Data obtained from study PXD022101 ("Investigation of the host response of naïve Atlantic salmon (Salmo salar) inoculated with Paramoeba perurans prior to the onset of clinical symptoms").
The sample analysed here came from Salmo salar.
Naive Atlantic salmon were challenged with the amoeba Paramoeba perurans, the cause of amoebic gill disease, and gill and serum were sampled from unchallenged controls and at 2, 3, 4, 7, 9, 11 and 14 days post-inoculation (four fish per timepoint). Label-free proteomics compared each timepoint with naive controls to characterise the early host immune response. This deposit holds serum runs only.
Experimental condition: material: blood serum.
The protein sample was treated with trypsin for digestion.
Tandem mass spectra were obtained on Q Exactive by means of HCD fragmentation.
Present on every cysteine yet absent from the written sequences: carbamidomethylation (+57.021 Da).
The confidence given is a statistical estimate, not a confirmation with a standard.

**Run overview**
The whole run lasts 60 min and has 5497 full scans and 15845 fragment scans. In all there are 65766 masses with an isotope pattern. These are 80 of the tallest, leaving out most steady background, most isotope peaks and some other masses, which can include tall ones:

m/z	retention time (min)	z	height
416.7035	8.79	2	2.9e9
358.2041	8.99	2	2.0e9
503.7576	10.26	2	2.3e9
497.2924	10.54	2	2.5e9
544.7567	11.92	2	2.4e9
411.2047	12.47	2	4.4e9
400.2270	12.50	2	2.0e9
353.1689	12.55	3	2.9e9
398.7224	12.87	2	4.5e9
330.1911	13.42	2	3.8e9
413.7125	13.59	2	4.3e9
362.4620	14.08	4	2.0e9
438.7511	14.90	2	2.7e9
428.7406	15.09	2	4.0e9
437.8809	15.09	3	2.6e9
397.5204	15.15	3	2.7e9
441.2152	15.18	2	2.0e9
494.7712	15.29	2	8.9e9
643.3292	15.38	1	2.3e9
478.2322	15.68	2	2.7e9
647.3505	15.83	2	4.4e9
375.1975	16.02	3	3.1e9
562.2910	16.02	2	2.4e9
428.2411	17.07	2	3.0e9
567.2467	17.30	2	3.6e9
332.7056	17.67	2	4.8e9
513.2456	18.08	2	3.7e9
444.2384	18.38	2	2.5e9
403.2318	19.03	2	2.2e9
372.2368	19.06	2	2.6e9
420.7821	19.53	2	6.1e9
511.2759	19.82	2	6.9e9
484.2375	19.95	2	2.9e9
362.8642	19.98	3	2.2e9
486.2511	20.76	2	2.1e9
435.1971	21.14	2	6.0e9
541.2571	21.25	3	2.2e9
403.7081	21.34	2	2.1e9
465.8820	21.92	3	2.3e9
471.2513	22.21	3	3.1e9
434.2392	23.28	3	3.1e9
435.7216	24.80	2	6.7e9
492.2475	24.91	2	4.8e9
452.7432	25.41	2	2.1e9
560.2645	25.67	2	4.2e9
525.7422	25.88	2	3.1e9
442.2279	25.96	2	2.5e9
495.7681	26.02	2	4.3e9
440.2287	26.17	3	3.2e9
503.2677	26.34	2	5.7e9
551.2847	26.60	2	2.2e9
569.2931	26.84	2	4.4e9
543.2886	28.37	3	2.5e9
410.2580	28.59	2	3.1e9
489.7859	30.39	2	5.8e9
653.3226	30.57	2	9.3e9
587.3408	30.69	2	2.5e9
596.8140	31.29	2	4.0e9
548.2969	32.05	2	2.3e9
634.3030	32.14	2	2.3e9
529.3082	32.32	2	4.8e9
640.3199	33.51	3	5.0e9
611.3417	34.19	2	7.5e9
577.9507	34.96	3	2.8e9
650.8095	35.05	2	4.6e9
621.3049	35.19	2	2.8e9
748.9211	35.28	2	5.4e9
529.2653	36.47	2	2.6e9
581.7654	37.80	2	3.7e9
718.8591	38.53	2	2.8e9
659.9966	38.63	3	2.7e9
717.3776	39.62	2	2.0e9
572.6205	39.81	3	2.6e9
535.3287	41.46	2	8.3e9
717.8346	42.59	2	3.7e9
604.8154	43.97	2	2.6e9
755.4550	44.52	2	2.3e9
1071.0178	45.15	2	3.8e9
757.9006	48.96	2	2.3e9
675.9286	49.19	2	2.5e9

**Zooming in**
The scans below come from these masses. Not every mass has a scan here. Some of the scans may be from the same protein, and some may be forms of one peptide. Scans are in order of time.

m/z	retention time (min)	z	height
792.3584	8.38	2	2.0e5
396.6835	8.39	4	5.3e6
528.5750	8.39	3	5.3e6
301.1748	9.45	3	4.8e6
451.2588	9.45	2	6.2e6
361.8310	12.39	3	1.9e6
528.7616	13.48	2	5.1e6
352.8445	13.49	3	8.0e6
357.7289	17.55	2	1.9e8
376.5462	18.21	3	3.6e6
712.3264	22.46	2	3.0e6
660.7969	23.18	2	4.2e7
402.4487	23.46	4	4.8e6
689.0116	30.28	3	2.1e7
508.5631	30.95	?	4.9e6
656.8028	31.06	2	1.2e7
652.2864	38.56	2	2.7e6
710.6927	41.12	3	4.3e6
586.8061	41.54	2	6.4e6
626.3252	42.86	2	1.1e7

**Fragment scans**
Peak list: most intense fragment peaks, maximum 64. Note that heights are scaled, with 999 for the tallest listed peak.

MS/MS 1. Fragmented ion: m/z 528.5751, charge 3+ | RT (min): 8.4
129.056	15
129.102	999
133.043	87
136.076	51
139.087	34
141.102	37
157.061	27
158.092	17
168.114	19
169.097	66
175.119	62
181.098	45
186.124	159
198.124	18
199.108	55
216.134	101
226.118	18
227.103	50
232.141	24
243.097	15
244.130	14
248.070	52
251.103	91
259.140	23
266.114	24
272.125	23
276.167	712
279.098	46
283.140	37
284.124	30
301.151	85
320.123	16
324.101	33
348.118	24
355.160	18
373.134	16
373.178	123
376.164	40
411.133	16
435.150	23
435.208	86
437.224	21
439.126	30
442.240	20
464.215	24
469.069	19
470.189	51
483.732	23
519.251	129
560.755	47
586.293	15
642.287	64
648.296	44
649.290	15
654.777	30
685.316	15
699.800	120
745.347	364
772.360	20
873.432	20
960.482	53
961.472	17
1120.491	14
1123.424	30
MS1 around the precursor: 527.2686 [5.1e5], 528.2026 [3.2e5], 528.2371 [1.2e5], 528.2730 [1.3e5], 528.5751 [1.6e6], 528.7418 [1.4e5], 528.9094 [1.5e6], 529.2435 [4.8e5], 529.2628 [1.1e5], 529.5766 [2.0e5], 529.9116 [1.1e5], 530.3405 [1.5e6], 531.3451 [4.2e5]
What each peak is:
276.167  y2
745.347  y7
186.124  b2
519.251  y5
373.178  y7++
699.800  y12++
216.134  int SK
251.103  int DY-CO
133.043  imm(C(cam))
301.151  b3
169.097  b2-NH3
642.287  y11++
175.119  y1
199.108  int PE-CO
960.482  y9
248.070  int CS
136.076  imm(Y)
470.189  int PEGAD
227.103  int PE
560.755  y10++
279.098  int DY
648.296  y6
376.164  int CSK
283.140  b3-H2O
324.101  int YC
439.126  int DYC
654.777  b12++
284.124  b3-NH3
464.215  b4
259.140  y2-NH3
437.224  y8++
168.114  b2-H2O
355.160  int PEGA
198.124  int SK-H2O
158.092  y1-NH3
411.133  int YCS
373.134  int EGAD
244.130  int KD
Leading candidate: GKDYCSKPEGADTR
Confidence in the match: confident
Close rivals: none close

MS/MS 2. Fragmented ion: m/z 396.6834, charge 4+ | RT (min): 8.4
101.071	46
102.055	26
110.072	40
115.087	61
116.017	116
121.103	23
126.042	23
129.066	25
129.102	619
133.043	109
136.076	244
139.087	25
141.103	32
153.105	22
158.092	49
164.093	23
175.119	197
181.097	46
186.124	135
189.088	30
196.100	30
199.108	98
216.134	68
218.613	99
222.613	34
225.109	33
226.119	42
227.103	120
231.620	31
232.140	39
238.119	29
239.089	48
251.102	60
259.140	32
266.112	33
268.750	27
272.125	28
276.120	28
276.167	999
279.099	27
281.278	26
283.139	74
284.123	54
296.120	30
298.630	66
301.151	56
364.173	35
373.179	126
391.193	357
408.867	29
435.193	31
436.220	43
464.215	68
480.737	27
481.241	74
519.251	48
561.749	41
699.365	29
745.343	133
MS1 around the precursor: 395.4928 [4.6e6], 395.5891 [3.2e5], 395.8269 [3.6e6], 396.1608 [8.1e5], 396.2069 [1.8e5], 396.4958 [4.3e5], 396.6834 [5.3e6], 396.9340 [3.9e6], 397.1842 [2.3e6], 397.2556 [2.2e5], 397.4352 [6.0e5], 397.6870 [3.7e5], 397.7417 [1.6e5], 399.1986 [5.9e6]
The same neutral mass as scan 1, at another charge and at about the same time. The peaks in common include that scan's b2, b3, b4, y1, y2, y5, y7 and y7++.
What each peak is:
276.167  y2
391.193  y3
136.076  imm(Y)
175.119  y1
186.124  b2
745.343  y7
373.179  y7++
227.103  int PE
133.043  imm(C(cam))
199.108  int PE-CO
283.139  b3-H2O
464.215  b4
216.134  int SK
251.102  int DY-CO
301.151  b3
284.123  b3-NH3
158.092  y1-NH3
519.251  y5
101.071  int GA-CO
436.220  a4
561.749  b10++
364.173  y7-H2O++
222.613  y4-H2O++
259.140  y2-NH3
231.620  y4++
196.100  y3++
279.099  int DY
480.737  y9++
102.055  imm(E)
129.066  int GA
Leading candidate: GKDYCSKPEGADTR
Confidence in the match: confident
Close rivals: none close

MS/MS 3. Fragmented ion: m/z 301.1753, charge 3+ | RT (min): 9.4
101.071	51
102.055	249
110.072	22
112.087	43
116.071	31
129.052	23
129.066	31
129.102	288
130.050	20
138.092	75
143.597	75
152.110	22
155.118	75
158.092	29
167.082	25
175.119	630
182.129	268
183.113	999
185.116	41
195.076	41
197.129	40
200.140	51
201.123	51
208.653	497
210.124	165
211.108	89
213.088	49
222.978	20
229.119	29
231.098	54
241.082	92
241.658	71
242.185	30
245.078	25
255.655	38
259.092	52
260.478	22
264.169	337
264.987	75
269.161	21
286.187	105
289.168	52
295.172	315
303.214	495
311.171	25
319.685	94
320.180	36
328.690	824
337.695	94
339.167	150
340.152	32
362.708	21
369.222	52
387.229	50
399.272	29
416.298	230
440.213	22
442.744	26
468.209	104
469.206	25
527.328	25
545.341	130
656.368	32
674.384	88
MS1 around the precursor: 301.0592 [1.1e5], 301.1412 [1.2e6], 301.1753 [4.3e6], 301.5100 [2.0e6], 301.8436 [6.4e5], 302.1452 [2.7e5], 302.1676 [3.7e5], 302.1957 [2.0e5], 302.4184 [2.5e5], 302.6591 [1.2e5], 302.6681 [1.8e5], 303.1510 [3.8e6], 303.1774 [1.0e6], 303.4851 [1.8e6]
What each peak is:
328.690  y5-H2O++
175.119  y1
208.653  y3++
303.214  y2
264.169  y4-H2O++
295.172  precursor-H2O+++
102.055  imm(E)
416.298  y3
210.124  b2-H2O
339.167  b3-H2O
545.341  y4
286.187  y2-NH3
468.209  b4-H2O
337.695  y5++
241.082  int EE-H2O
211.108  b2-NH3
674.384  y5
143.597  y2-NH3++
231.098  int EE-CO
259.092  int EE
200.140  a2
201.123  int VE-CO
101.071  a1
387.229  y6++
112.087  imm(R-NH3)
340.152  b3-NH3
656.368  y5-H2O
242.185  int LK
399.272  y3-NH3
158.092  y1-NH3
229.119  int VE
527.328  y4-H2O
152.110  y2++
Leading candidate: QVEELKR
Confidence in the match: confident
Close rivals: none close

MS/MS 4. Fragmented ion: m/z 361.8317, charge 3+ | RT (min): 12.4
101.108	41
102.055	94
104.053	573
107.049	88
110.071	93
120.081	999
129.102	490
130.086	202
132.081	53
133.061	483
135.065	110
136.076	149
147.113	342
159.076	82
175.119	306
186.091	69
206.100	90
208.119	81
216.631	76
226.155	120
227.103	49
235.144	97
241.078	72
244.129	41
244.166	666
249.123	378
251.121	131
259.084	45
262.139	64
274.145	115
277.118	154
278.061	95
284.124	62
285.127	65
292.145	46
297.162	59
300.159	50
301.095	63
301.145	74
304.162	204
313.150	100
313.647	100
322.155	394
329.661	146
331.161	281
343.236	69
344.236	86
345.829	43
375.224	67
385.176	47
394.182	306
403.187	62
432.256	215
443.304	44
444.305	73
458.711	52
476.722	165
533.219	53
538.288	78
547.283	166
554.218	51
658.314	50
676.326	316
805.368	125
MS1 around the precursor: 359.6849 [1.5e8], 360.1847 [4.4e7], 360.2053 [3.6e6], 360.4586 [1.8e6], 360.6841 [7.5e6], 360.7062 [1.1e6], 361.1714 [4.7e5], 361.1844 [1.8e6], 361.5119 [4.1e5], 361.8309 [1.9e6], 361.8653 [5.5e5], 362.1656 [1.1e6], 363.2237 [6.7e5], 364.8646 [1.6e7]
What each peak is:
120.081  imm(F)
104.053  imm(M)
676.326  y5
394.182  y6-H2O++
175.119  y1
432.256  y3
304.162  y2
547.283  y4
476.722  y7++
329.661  y5-H2O++
251.121  a2
805.368  y6
274.145  y4++
102.055  imm(E)
208.119  y3-NH3++
216.631  y3++
403.187  y6++
658.314  y5-H2O
101.108  imm(K)
Leading candidate: MFEEDKER
Confidence in the match: confident
Close rivals: none close

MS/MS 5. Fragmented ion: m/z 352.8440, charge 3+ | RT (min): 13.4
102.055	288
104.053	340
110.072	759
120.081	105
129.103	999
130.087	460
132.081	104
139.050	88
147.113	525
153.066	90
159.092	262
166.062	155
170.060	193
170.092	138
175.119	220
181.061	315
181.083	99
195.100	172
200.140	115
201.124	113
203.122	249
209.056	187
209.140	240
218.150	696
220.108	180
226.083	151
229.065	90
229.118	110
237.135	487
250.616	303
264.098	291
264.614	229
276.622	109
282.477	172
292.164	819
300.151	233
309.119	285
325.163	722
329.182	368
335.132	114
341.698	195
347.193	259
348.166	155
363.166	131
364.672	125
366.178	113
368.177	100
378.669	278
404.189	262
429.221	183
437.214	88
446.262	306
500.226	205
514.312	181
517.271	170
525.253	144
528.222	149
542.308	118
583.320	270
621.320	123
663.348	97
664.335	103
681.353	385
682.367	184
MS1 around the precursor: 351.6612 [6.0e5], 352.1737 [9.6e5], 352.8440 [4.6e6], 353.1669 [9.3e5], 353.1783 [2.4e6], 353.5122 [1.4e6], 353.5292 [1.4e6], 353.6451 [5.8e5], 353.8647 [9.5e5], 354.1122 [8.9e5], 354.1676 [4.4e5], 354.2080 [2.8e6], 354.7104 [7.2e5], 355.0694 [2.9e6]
What each peak is:
129.103  y1-H2O
292.164  y5++
110.072  imm(H)
218.150  y2
147.113  y1
130.087  y1-NH3
329.182  y3-H2O
104.053  imm(M)
446.262  y4
102.055  a1
583.320  y5
347.193  y3
341.698  y6++
348.166  int HVE-H2O
226.083  b2-H2O
200.140  y2-H2O
201.124  y2-NH3
366.178  int HVE
368.177  int MVH
437.214  int HVEA
Leading candidate: ENMVHVEAK
Confidence in the match: confident
Close rivals: none close

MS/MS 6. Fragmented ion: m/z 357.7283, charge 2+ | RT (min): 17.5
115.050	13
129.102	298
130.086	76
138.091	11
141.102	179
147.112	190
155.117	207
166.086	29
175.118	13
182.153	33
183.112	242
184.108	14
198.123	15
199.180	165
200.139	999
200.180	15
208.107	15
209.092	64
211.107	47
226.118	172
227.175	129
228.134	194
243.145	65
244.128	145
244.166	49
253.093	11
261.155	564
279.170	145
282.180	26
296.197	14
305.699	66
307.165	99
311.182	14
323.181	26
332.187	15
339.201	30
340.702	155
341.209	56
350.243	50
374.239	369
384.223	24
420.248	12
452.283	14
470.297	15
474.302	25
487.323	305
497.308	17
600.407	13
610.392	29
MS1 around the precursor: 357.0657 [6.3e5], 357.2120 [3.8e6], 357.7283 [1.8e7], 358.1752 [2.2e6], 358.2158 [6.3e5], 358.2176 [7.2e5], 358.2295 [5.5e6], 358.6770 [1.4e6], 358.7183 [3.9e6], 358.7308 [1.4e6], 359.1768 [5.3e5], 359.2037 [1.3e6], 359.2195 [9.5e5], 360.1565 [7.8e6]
What each peak is:
200.139  a2
487.323  y5
129.102  y1-H2O
228.134  b2
147.112  y1
130.086  y1-NH3
244.166  y5++
211.107  b2-NH3
384.223  b4
497.308  b5
470.297  y5-NH3
600.407  y6
Leading candidate: NLVGLAK
Confidence in the match: likely
Close rivals: none close

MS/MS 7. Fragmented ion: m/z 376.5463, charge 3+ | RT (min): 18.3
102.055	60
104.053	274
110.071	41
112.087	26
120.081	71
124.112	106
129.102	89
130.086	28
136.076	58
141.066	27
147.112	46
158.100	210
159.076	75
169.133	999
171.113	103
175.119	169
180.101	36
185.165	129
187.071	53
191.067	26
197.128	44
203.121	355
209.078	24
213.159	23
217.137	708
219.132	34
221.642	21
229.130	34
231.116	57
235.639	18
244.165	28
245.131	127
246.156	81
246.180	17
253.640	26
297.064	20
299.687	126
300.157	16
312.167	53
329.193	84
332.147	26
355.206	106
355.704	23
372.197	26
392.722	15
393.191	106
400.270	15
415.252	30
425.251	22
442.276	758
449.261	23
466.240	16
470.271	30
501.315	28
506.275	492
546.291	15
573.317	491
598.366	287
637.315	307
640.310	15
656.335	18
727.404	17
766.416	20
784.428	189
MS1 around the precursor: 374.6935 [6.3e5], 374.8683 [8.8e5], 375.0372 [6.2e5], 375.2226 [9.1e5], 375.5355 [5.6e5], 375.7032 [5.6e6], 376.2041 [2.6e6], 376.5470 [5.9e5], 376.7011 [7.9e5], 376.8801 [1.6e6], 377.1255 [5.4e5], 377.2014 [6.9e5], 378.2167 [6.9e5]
What each peak is:
203.121  a2
598.366  y5
104.053  imm(M)
784.428  y7
299.687  y5++
355.206  y6-H2O++
129.102  y1-H2O
102.055  imm(E)
231.116  b2
147.112  y1
244.165  y2
501.315  y4
130.086  y1-NH3
112.087  imm(R-NH3)
449.261  y8++
766.416  y7-H2O
727.404  y6
300.157  int IGE
392.722  y7++
400.270  y3
Leading candidate: MVIGEPTRPK
Confidence in the match: confident
Close rivals: none close

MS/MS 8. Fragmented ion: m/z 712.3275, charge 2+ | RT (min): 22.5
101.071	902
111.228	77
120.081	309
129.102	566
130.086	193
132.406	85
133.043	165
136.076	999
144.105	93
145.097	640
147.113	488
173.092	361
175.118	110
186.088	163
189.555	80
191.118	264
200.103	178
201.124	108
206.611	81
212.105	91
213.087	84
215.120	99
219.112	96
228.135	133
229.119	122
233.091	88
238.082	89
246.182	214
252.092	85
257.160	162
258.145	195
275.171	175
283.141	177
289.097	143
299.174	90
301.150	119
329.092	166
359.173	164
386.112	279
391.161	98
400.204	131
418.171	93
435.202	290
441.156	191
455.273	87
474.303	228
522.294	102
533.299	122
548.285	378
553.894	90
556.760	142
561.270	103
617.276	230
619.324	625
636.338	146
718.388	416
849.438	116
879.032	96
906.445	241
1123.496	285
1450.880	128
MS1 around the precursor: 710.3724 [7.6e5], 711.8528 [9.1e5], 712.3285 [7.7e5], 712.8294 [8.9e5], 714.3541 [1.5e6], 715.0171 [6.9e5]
What each peak is:
101.071  imm(Q)
145.097  a2
619.324  y5
129.102  y1-H2O
147.113  y1
718.388  y6
548.285  y4
173.092  b2
435.202  y3
1123.496  y10
906.445  y8
258.145  y2-NH3
130.086  y1-NH3
283.141  b3-H2O
275.171  y2
133.043  imm(C(cam))
359.173  int GMVA
257.160  y2-H2O
301.150  b3
849.438  y7
418.171  y3-NH3
Leading candidate: TAQGCGMVALCQK
Confidence in the match: confident
Close rivals: none close

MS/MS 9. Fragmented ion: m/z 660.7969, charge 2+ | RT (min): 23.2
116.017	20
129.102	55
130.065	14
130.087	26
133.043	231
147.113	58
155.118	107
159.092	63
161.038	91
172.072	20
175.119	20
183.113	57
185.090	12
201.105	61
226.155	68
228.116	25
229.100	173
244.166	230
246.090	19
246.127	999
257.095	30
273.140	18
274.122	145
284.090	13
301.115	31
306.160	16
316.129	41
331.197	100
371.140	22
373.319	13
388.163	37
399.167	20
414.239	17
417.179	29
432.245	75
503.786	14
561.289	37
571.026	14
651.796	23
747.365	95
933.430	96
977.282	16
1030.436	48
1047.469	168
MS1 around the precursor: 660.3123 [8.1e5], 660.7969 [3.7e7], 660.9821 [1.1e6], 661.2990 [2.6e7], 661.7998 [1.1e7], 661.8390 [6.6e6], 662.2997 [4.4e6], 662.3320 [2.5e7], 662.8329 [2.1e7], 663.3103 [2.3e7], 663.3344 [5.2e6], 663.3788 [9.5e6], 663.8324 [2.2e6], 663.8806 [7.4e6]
What each peak is:
246.127  a2
133.043  a1
244.166  y2
1047.469  y9
274.122  b2
331.197  y3
933.430  y8
747.365  y6
432.245  y4
226.155  y2-H2O
159.092  imm(W)
147.113  y1
129.102  y1-H2O
316.129  int EW
561.289  y5
388.163  b3
301.115  int NGE
417.179  int WET
130.087  y1-NH3
651.796  precursor-H2O++
371.140  b3-NH3
172.072  int NG
399.167  int WET-H2O
185.090  int SP
Leading candidate: CLNGEWETSPK
Confidence in the match: confident
Close rivals: none close

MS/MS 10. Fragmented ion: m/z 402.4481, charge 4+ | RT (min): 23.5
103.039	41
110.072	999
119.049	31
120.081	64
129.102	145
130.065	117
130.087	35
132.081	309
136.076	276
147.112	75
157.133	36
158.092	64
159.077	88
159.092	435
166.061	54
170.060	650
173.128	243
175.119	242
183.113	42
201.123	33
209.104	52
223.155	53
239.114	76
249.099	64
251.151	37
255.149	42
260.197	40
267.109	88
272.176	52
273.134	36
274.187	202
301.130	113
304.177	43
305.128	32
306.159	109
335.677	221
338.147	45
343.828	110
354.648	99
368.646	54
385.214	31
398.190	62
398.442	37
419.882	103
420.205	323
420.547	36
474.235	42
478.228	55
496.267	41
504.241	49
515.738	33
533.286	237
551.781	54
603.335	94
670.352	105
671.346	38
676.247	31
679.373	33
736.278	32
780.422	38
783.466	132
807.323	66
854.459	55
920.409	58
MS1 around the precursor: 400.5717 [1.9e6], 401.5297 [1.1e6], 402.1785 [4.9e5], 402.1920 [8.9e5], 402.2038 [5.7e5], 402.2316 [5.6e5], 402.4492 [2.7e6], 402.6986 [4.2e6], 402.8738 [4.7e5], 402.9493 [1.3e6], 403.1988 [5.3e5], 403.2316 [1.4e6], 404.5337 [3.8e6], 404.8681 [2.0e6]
What each peak is:
110.072  imm(H)
159.092  imm(W)
420.205  y3
136.076  imm(Y)
175.119  y1
533.286  y4
335.677  y5++
301.130  int YH
306.159  y2
670.352  y5
419.882  y10+++
267.109  int HE
239.114  int HE-CO
158.092  y1-NH3
249.099  int HE-H2O
398.190  precursor-NH3++++
478.228  b11+++
854.459  y7
551.781  y9-H2O++
223.155  int LH-CO
209.104  int HA
338.147  int EHA
474.235  y11+++
496.267  y8++
251.151  int LH
398.442  precursor-NH3++++ iso1
273.134  int YH-CO
Leading candidate: WYHEHALHLNMR
Confidence in the match: confident
Close rivals: none close

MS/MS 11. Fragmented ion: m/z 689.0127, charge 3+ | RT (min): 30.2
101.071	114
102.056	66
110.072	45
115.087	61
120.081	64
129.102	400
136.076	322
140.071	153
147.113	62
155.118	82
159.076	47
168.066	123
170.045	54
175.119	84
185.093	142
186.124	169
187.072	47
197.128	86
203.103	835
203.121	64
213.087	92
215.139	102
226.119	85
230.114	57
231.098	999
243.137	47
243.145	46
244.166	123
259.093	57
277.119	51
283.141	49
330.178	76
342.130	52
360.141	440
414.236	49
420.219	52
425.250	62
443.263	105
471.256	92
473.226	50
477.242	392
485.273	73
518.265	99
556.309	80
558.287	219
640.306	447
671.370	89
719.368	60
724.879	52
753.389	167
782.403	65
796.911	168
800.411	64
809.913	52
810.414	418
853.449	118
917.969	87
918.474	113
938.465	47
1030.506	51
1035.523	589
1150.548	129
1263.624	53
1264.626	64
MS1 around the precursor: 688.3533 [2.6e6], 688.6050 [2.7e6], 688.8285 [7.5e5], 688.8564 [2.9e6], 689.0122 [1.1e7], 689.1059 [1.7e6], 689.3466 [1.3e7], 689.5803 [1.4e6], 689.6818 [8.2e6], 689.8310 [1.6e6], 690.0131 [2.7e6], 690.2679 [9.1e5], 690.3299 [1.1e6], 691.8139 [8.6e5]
What each peak is:
231.098  b2
203.103  a2
1035.523  y10
640.306  y6
360.141  b3
810.414  y8
477.242  y5
136.076  imm(Y)
186.124  int GK
796.911  y16++
753.389  y7
1150.548  y11
853.449  y17++
101.071  imm(Q)
918.474  y18++ iso1
518.265  y10++
213.087  b2-H2O
917.969  y18++
226.119  int PQ
175.119  y1
330.178  int SGGK
102.056  imm(E)
1264.626  y12 iso1
259.093  int EE
1263.624  y12
420.219  y4
724.879  y14++
342.130  b3-H2O
1030.506  b10
473.226  b4
283.141  int PQG
414.236  int GKLD
938.465  y9
159.076  int SA
243.145  int GGK
Leading candidate: TEELSGGKLDPQGLYGSASR
Confidence in the match: likely
Close rivals: none close

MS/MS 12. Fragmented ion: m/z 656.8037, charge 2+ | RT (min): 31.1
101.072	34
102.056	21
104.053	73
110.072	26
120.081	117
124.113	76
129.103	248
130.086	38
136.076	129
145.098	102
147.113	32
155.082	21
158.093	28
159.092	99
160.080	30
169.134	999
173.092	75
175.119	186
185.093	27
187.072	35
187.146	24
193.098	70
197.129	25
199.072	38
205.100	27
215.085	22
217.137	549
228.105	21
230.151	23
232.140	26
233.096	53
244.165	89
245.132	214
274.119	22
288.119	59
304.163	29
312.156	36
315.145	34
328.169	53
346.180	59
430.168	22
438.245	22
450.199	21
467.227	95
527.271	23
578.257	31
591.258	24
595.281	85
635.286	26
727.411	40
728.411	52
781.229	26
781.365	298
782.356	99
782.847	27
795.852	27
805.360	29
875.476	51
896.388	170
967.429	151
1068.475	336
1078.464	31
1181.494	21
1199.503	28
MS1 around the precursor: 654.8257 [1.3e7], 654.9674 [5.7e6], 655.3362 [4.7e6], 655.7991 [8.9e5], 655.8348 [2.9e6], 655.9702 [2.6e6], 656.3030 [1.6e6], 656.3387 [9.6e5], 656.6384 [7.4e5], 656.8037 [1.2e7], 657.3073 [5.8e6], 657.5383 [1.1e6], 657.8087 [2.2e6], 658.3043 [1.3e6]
What each peak is:
217.137  a2
1068.475  y8
781.365  y5
245.132  b2
175.119  y1
896.388  y6
967.429  y7
136.076  imm(Y)
145.098  int TA-CO
159.092  imm(W)
467.227  y3
595.281  y4
173.092  int TA
104.053  imm(M)
346.180  b3
288.119  int TAD
328.169  b3-H2O
233.096  int MT
187.072  int AD
101.072  imm(Q)
315.145  int WQ
578.257  y4-NH3
304.163  y2
158.093  y1-NH3
205.100  int MT-CO
591.258  y9-H2O++
215.085  int MT-H2O
155.082  int TA-H2O
102.056  imm(E)
450.199  y3-NH3
Leading candidate: LMTADWQYER
Confidence in the match: confident
Close rivals: none close

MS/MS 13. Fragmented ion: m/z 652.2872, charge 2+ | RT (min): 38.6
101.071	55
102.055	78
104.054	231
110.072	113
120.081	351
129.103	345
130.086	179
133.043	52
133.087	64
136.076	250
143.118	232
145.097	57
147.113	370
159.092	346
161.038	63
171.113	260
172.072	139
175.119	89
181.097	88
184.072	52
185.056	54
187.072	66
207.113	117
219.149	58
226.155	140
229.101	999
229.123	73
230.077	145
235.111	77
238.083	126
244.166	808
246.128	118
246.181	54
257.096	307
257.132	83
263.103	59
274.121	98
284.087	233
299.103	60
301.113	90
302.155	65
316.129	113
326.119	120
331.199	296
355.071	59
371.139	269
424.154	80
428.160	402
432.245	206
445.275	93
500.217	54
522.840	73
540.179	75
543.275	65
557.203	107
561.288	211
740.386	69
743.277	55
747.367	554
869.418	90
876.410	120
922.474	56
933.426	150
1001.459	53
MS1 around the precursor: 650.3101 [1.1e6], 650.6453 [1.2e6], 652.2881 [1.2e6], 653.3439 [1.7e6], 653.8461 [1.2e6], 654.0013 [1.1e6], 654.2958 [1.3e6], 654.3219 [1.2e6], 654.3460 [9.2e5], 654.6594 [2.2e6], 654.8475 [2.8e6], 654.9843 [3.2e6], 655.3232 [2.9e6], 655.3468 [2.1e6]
Relative to scan 9, the neutral mass is about 17.02 Da lighter. Shared peaks include that scan's b2, y1, y2, y3, y4, y5, y6 and y8. Shifted by that mass: that scan's b3 to 371.139.
What each peak is:
244.166  y2
747.367  y6
428.160  b4
147.113  y1
159.092  imm(W)
129.103  y1-H2O
331.199  y3
371.139  b3
284.087  int N[Ammonia-loss]GE
561.288  y5
432.245  y4
130.086  y1-NH3
933.426  y8
226.155  y2-H2O
876.410  y7
246.128  a2
316.129  int EW
557.203  b5
274.121  b2
102.055  imm(E)
540.179  b5-NH3
187.072  int GE
543.275  y5-H2O
743.277  b6
133.043  a1
Leading candidate: CLN[Ammonia-loss]GEWETSPK
Confidence in the match: likely
Close rivals: none close

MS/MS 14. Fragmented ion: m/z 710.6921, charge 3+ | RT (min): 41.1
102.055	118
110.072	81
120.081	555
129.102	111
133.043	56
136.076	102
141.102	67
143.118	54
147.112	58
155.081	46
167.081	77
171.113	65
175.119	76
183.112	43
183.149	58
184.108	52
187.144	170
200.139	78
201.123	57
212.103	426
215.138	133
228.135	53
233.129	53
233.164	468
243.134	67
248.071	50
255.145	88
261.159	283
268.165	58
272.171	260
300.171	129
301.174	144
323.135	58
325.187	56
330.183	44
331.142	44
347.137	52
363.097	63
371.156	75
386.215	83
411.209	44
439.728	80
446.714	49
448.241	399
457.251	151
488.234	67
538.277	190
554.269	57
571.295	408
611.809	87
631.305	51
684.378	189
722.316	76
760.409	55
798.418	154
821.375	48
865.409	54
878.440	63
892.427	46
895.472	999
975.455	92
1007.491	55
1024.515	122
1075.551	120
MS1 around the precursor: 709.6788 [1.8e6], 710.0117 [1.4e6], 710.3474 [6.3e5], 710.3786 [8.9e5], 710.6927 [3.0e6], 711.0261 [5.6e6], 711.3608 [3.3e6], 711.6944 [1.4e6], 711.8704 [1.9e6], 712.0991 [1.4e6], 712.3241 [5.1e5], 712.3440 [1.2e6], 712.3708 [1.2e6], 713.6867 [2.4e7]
What each peak is:
895.472  y8
120.081  imm(F)
233.164  a2
212.103  int PN
571.295  y5
448.241  y8++
261.159  b2
272.171  y2
684.378  y6
187.144  int TL-CO
798.418  y7
457.251  y4
215.138  int TL
1024.515  y9
102.055  imm(E)
975.455  b9-H2O
255.145  y2-NH3
386.215  y3
439.728  y8-NH3++
200.139  int NI-CO
175.119  y1
722.316  b6
243.134  int LE
171.113  int VA
363.097  int DSC
878.440  y8-NH3
554.269  y5-NH3
133.043  imm(C(cam))
325.187  int PNI
1007.491  y9-NH3
143.118  int VA-CO
228.135  int NI
347.137  int SCV
184.108  int PN-CO
248.071  int SC
892.427  b8
331.142  int CVA
Leading candidate: IFVDSCVATLEPNINANPR
Confidence in the match: confident
Close rivals: none close

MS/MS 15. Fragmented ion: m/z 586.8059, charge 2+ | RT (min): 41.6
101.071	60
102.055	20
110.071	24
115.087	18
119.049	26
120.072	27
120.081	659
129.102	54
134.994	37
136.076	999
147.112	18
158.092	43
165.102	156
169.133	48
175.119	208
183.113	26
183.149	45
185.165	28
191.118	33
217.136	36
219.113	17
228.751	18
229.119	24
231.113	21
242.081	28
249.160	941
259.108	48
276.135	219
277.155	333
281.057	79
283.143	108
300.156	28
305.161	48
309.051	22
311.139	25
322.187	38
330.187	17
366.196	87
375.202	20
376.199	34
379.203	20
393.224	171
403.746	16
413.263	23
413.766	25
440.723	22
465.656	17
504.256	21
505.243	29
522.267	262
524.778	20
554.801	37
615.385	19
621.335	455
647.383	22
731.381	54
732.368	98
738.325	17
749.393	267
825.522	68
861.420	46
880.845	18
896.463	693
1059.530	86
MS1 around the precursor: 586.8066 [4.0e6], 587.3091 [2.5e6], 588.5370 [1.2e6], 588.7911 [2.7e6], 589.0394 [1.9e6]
What each peak is:
136.076  imm(Y)
249.160  a2
896.463  y7
120.081  imm(F)
621.335  y5
277.155  b2
749.393  y6
522.267  y4
276.135  int FQ
175.119  y1
393.224  y3
283.143  int YF-CO
732.368  y6-NH3
366.196  y6-H2O++
1059.530  y8
101.071  imm(Q)
731.381  y6-H2O
305.161  y2-NH3
158.092  y1-NH3
322.187  y2
376.199  y3-NH3
191.118  int AF-CO
505.243  y4-NH3
300.156  int VEA
311.139  int YF
229.119  int VE
504.256  y4-H2O
102.055  imm(E)
375.202  y6++
219.113  int AF
Leading candidate: LYFQVEAFR
Confidence in the match: confident
Close rivals: none close

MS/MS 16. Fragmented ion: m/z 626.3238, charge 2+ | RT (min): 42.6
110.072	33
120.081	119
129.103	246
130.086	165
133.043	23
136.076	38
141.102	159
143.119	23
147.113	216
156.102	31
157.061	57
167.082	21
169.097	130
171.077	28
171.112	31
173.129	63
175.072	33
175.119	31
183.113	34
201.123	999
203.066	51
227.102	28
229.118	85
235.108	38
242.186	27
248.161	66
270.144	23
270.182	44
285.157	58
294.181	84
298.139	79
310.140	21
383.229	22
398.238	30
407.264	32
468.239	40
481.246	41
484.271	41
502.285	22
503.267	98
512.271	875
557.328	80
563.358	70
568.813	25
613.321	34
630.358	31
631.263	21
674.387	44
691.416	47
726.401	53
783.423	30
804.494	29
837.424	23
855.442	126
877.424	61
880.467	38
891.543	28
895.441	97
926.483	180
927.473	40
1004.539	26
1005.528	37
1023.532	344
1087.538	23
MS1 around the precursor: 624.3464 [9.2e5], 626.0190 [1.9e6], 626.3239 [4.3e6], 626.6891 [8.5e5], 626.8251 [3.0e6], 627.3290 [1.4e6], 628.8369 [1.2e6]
What each peak is: -
Leading candidate: no peptide assigned
Part of the spectrum fits: SDIKLPETTSIQGVIFK (3+), giving y1 147.113, b2 203.066, y2 294.181, y3 407.264, b5 557.328, y5 563.358, y6 691.416, b7 783.423, y7 804.494

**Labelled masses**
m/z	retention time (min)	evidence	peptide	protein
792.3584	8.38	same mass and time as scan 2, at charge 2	GKDYCSKPEGADTR	Coagulation factor XIII B chain isoform X1 (A0ABM3CBD8)
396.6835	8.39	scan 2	GKDYCSKPEGADTR	Coagulation factor XIII B chain isoform X1 (A0ABM3CBD8)
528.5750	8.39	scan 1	GKDYCSKPEGADTR	Coagulation factor XIII B chain isoform X1 (A0ABM3CBD8)
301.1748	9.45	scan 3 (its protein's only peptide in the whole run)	QVEELKR	Myosin heavy chain, fast skeletal muscle isoform X4 (A0ABM3CJC1) (rests on one peptide)
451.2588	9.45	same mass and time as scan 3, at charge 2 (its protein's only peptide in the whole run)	QVEELKR	Myosin heavy chain, fast skeletal muscle isoform X4 (A0ABM3CJC1) (rests on one peptide)
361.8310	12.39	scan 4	MFEEDKER	Glucose-6-phosphate isomerase (A0A1S3PV75)
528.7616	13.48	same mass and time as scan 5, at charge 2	ENMVHVEAK	Zona pellucida sperm-binding protein 3 (A0A1S3KPB9)
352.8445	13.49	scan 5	ENMVHVEAK	Zona pellucida sperm-binding protein 3 (A0A1S3KPB9)
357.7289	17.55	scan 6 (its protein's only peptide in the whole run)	NLVGLAK (uncertain)	XYL1, if the peptide is right (rests on one peptide)
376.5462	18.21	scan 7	MVIGEPTRPK	Prosaposin (A0A1S3PGL1)
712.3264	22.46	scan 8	TAQGCGMVALCQK	Prosaposin (A0A1S3PGL1)
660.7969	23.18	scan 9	CLNGEWETSPK	Coagulation factor XIII B chain isoform X1 (A0ABM3CBD8)
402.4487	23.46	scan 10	WYHEHALHLNMR	Glucose-6-phosphate isomerase (A0A1S3PV75)
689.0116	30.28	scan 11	TEELSGGKLDPQGLYGSASR (uncertain)	-
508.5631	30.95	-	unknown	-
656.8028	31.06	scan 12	LMTADWQYER	Zona pellucida sperm-binding protein 3 (A0A1S3KPB9)
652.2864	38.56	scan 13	CLN[Ammonia-loss]GEWETSPK (uncertain)	Coagulation factor XIII B chain isoform X1 (A0ABM3CBD8), if the peptide is right
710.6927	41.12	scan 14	IFVDSCVATLEPNINANPR	Zona pellucida sperm-binding protein 3 (A0A1S3KPB9)
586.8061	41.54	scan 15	LYFQVEAFR	Zona pellucida sperm-binding protein 3 (A0A1S3KPB9)
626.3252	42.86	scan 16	unknown	-

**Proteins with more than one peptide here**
- Scans 1, 2 and 9: 2 peptides of Coagulation factor XIII B chain isoform X1 (LOC106560552, A0ABM3CBD8). These scans cover residues 85-98 and 190-200 of its 484 residues. Scan 13 may belong here too.
- Scans 4 and 10: 2 peptides of Glucose-6-phosphate isomerase (LOC106587569, A0A1S3PV75). These scans cover residues 15-26 and 28-35 of its 553 residues.
- Scans 5, 12, 14 and 15: 4 peptides of Zona pellucida sperm-binding protein 3 (LOC100380781, A0A1S3KPB9). These scans cover residues 107-115, 233-242, 269-287 and 318-326 of its 437 residues.
- Scans 7 and 8: 2 peptides of Prosaposin (LOC106585263, A0A1S3PGL1). These scans cover residues 21-30 and 345-357 of its 361 residues.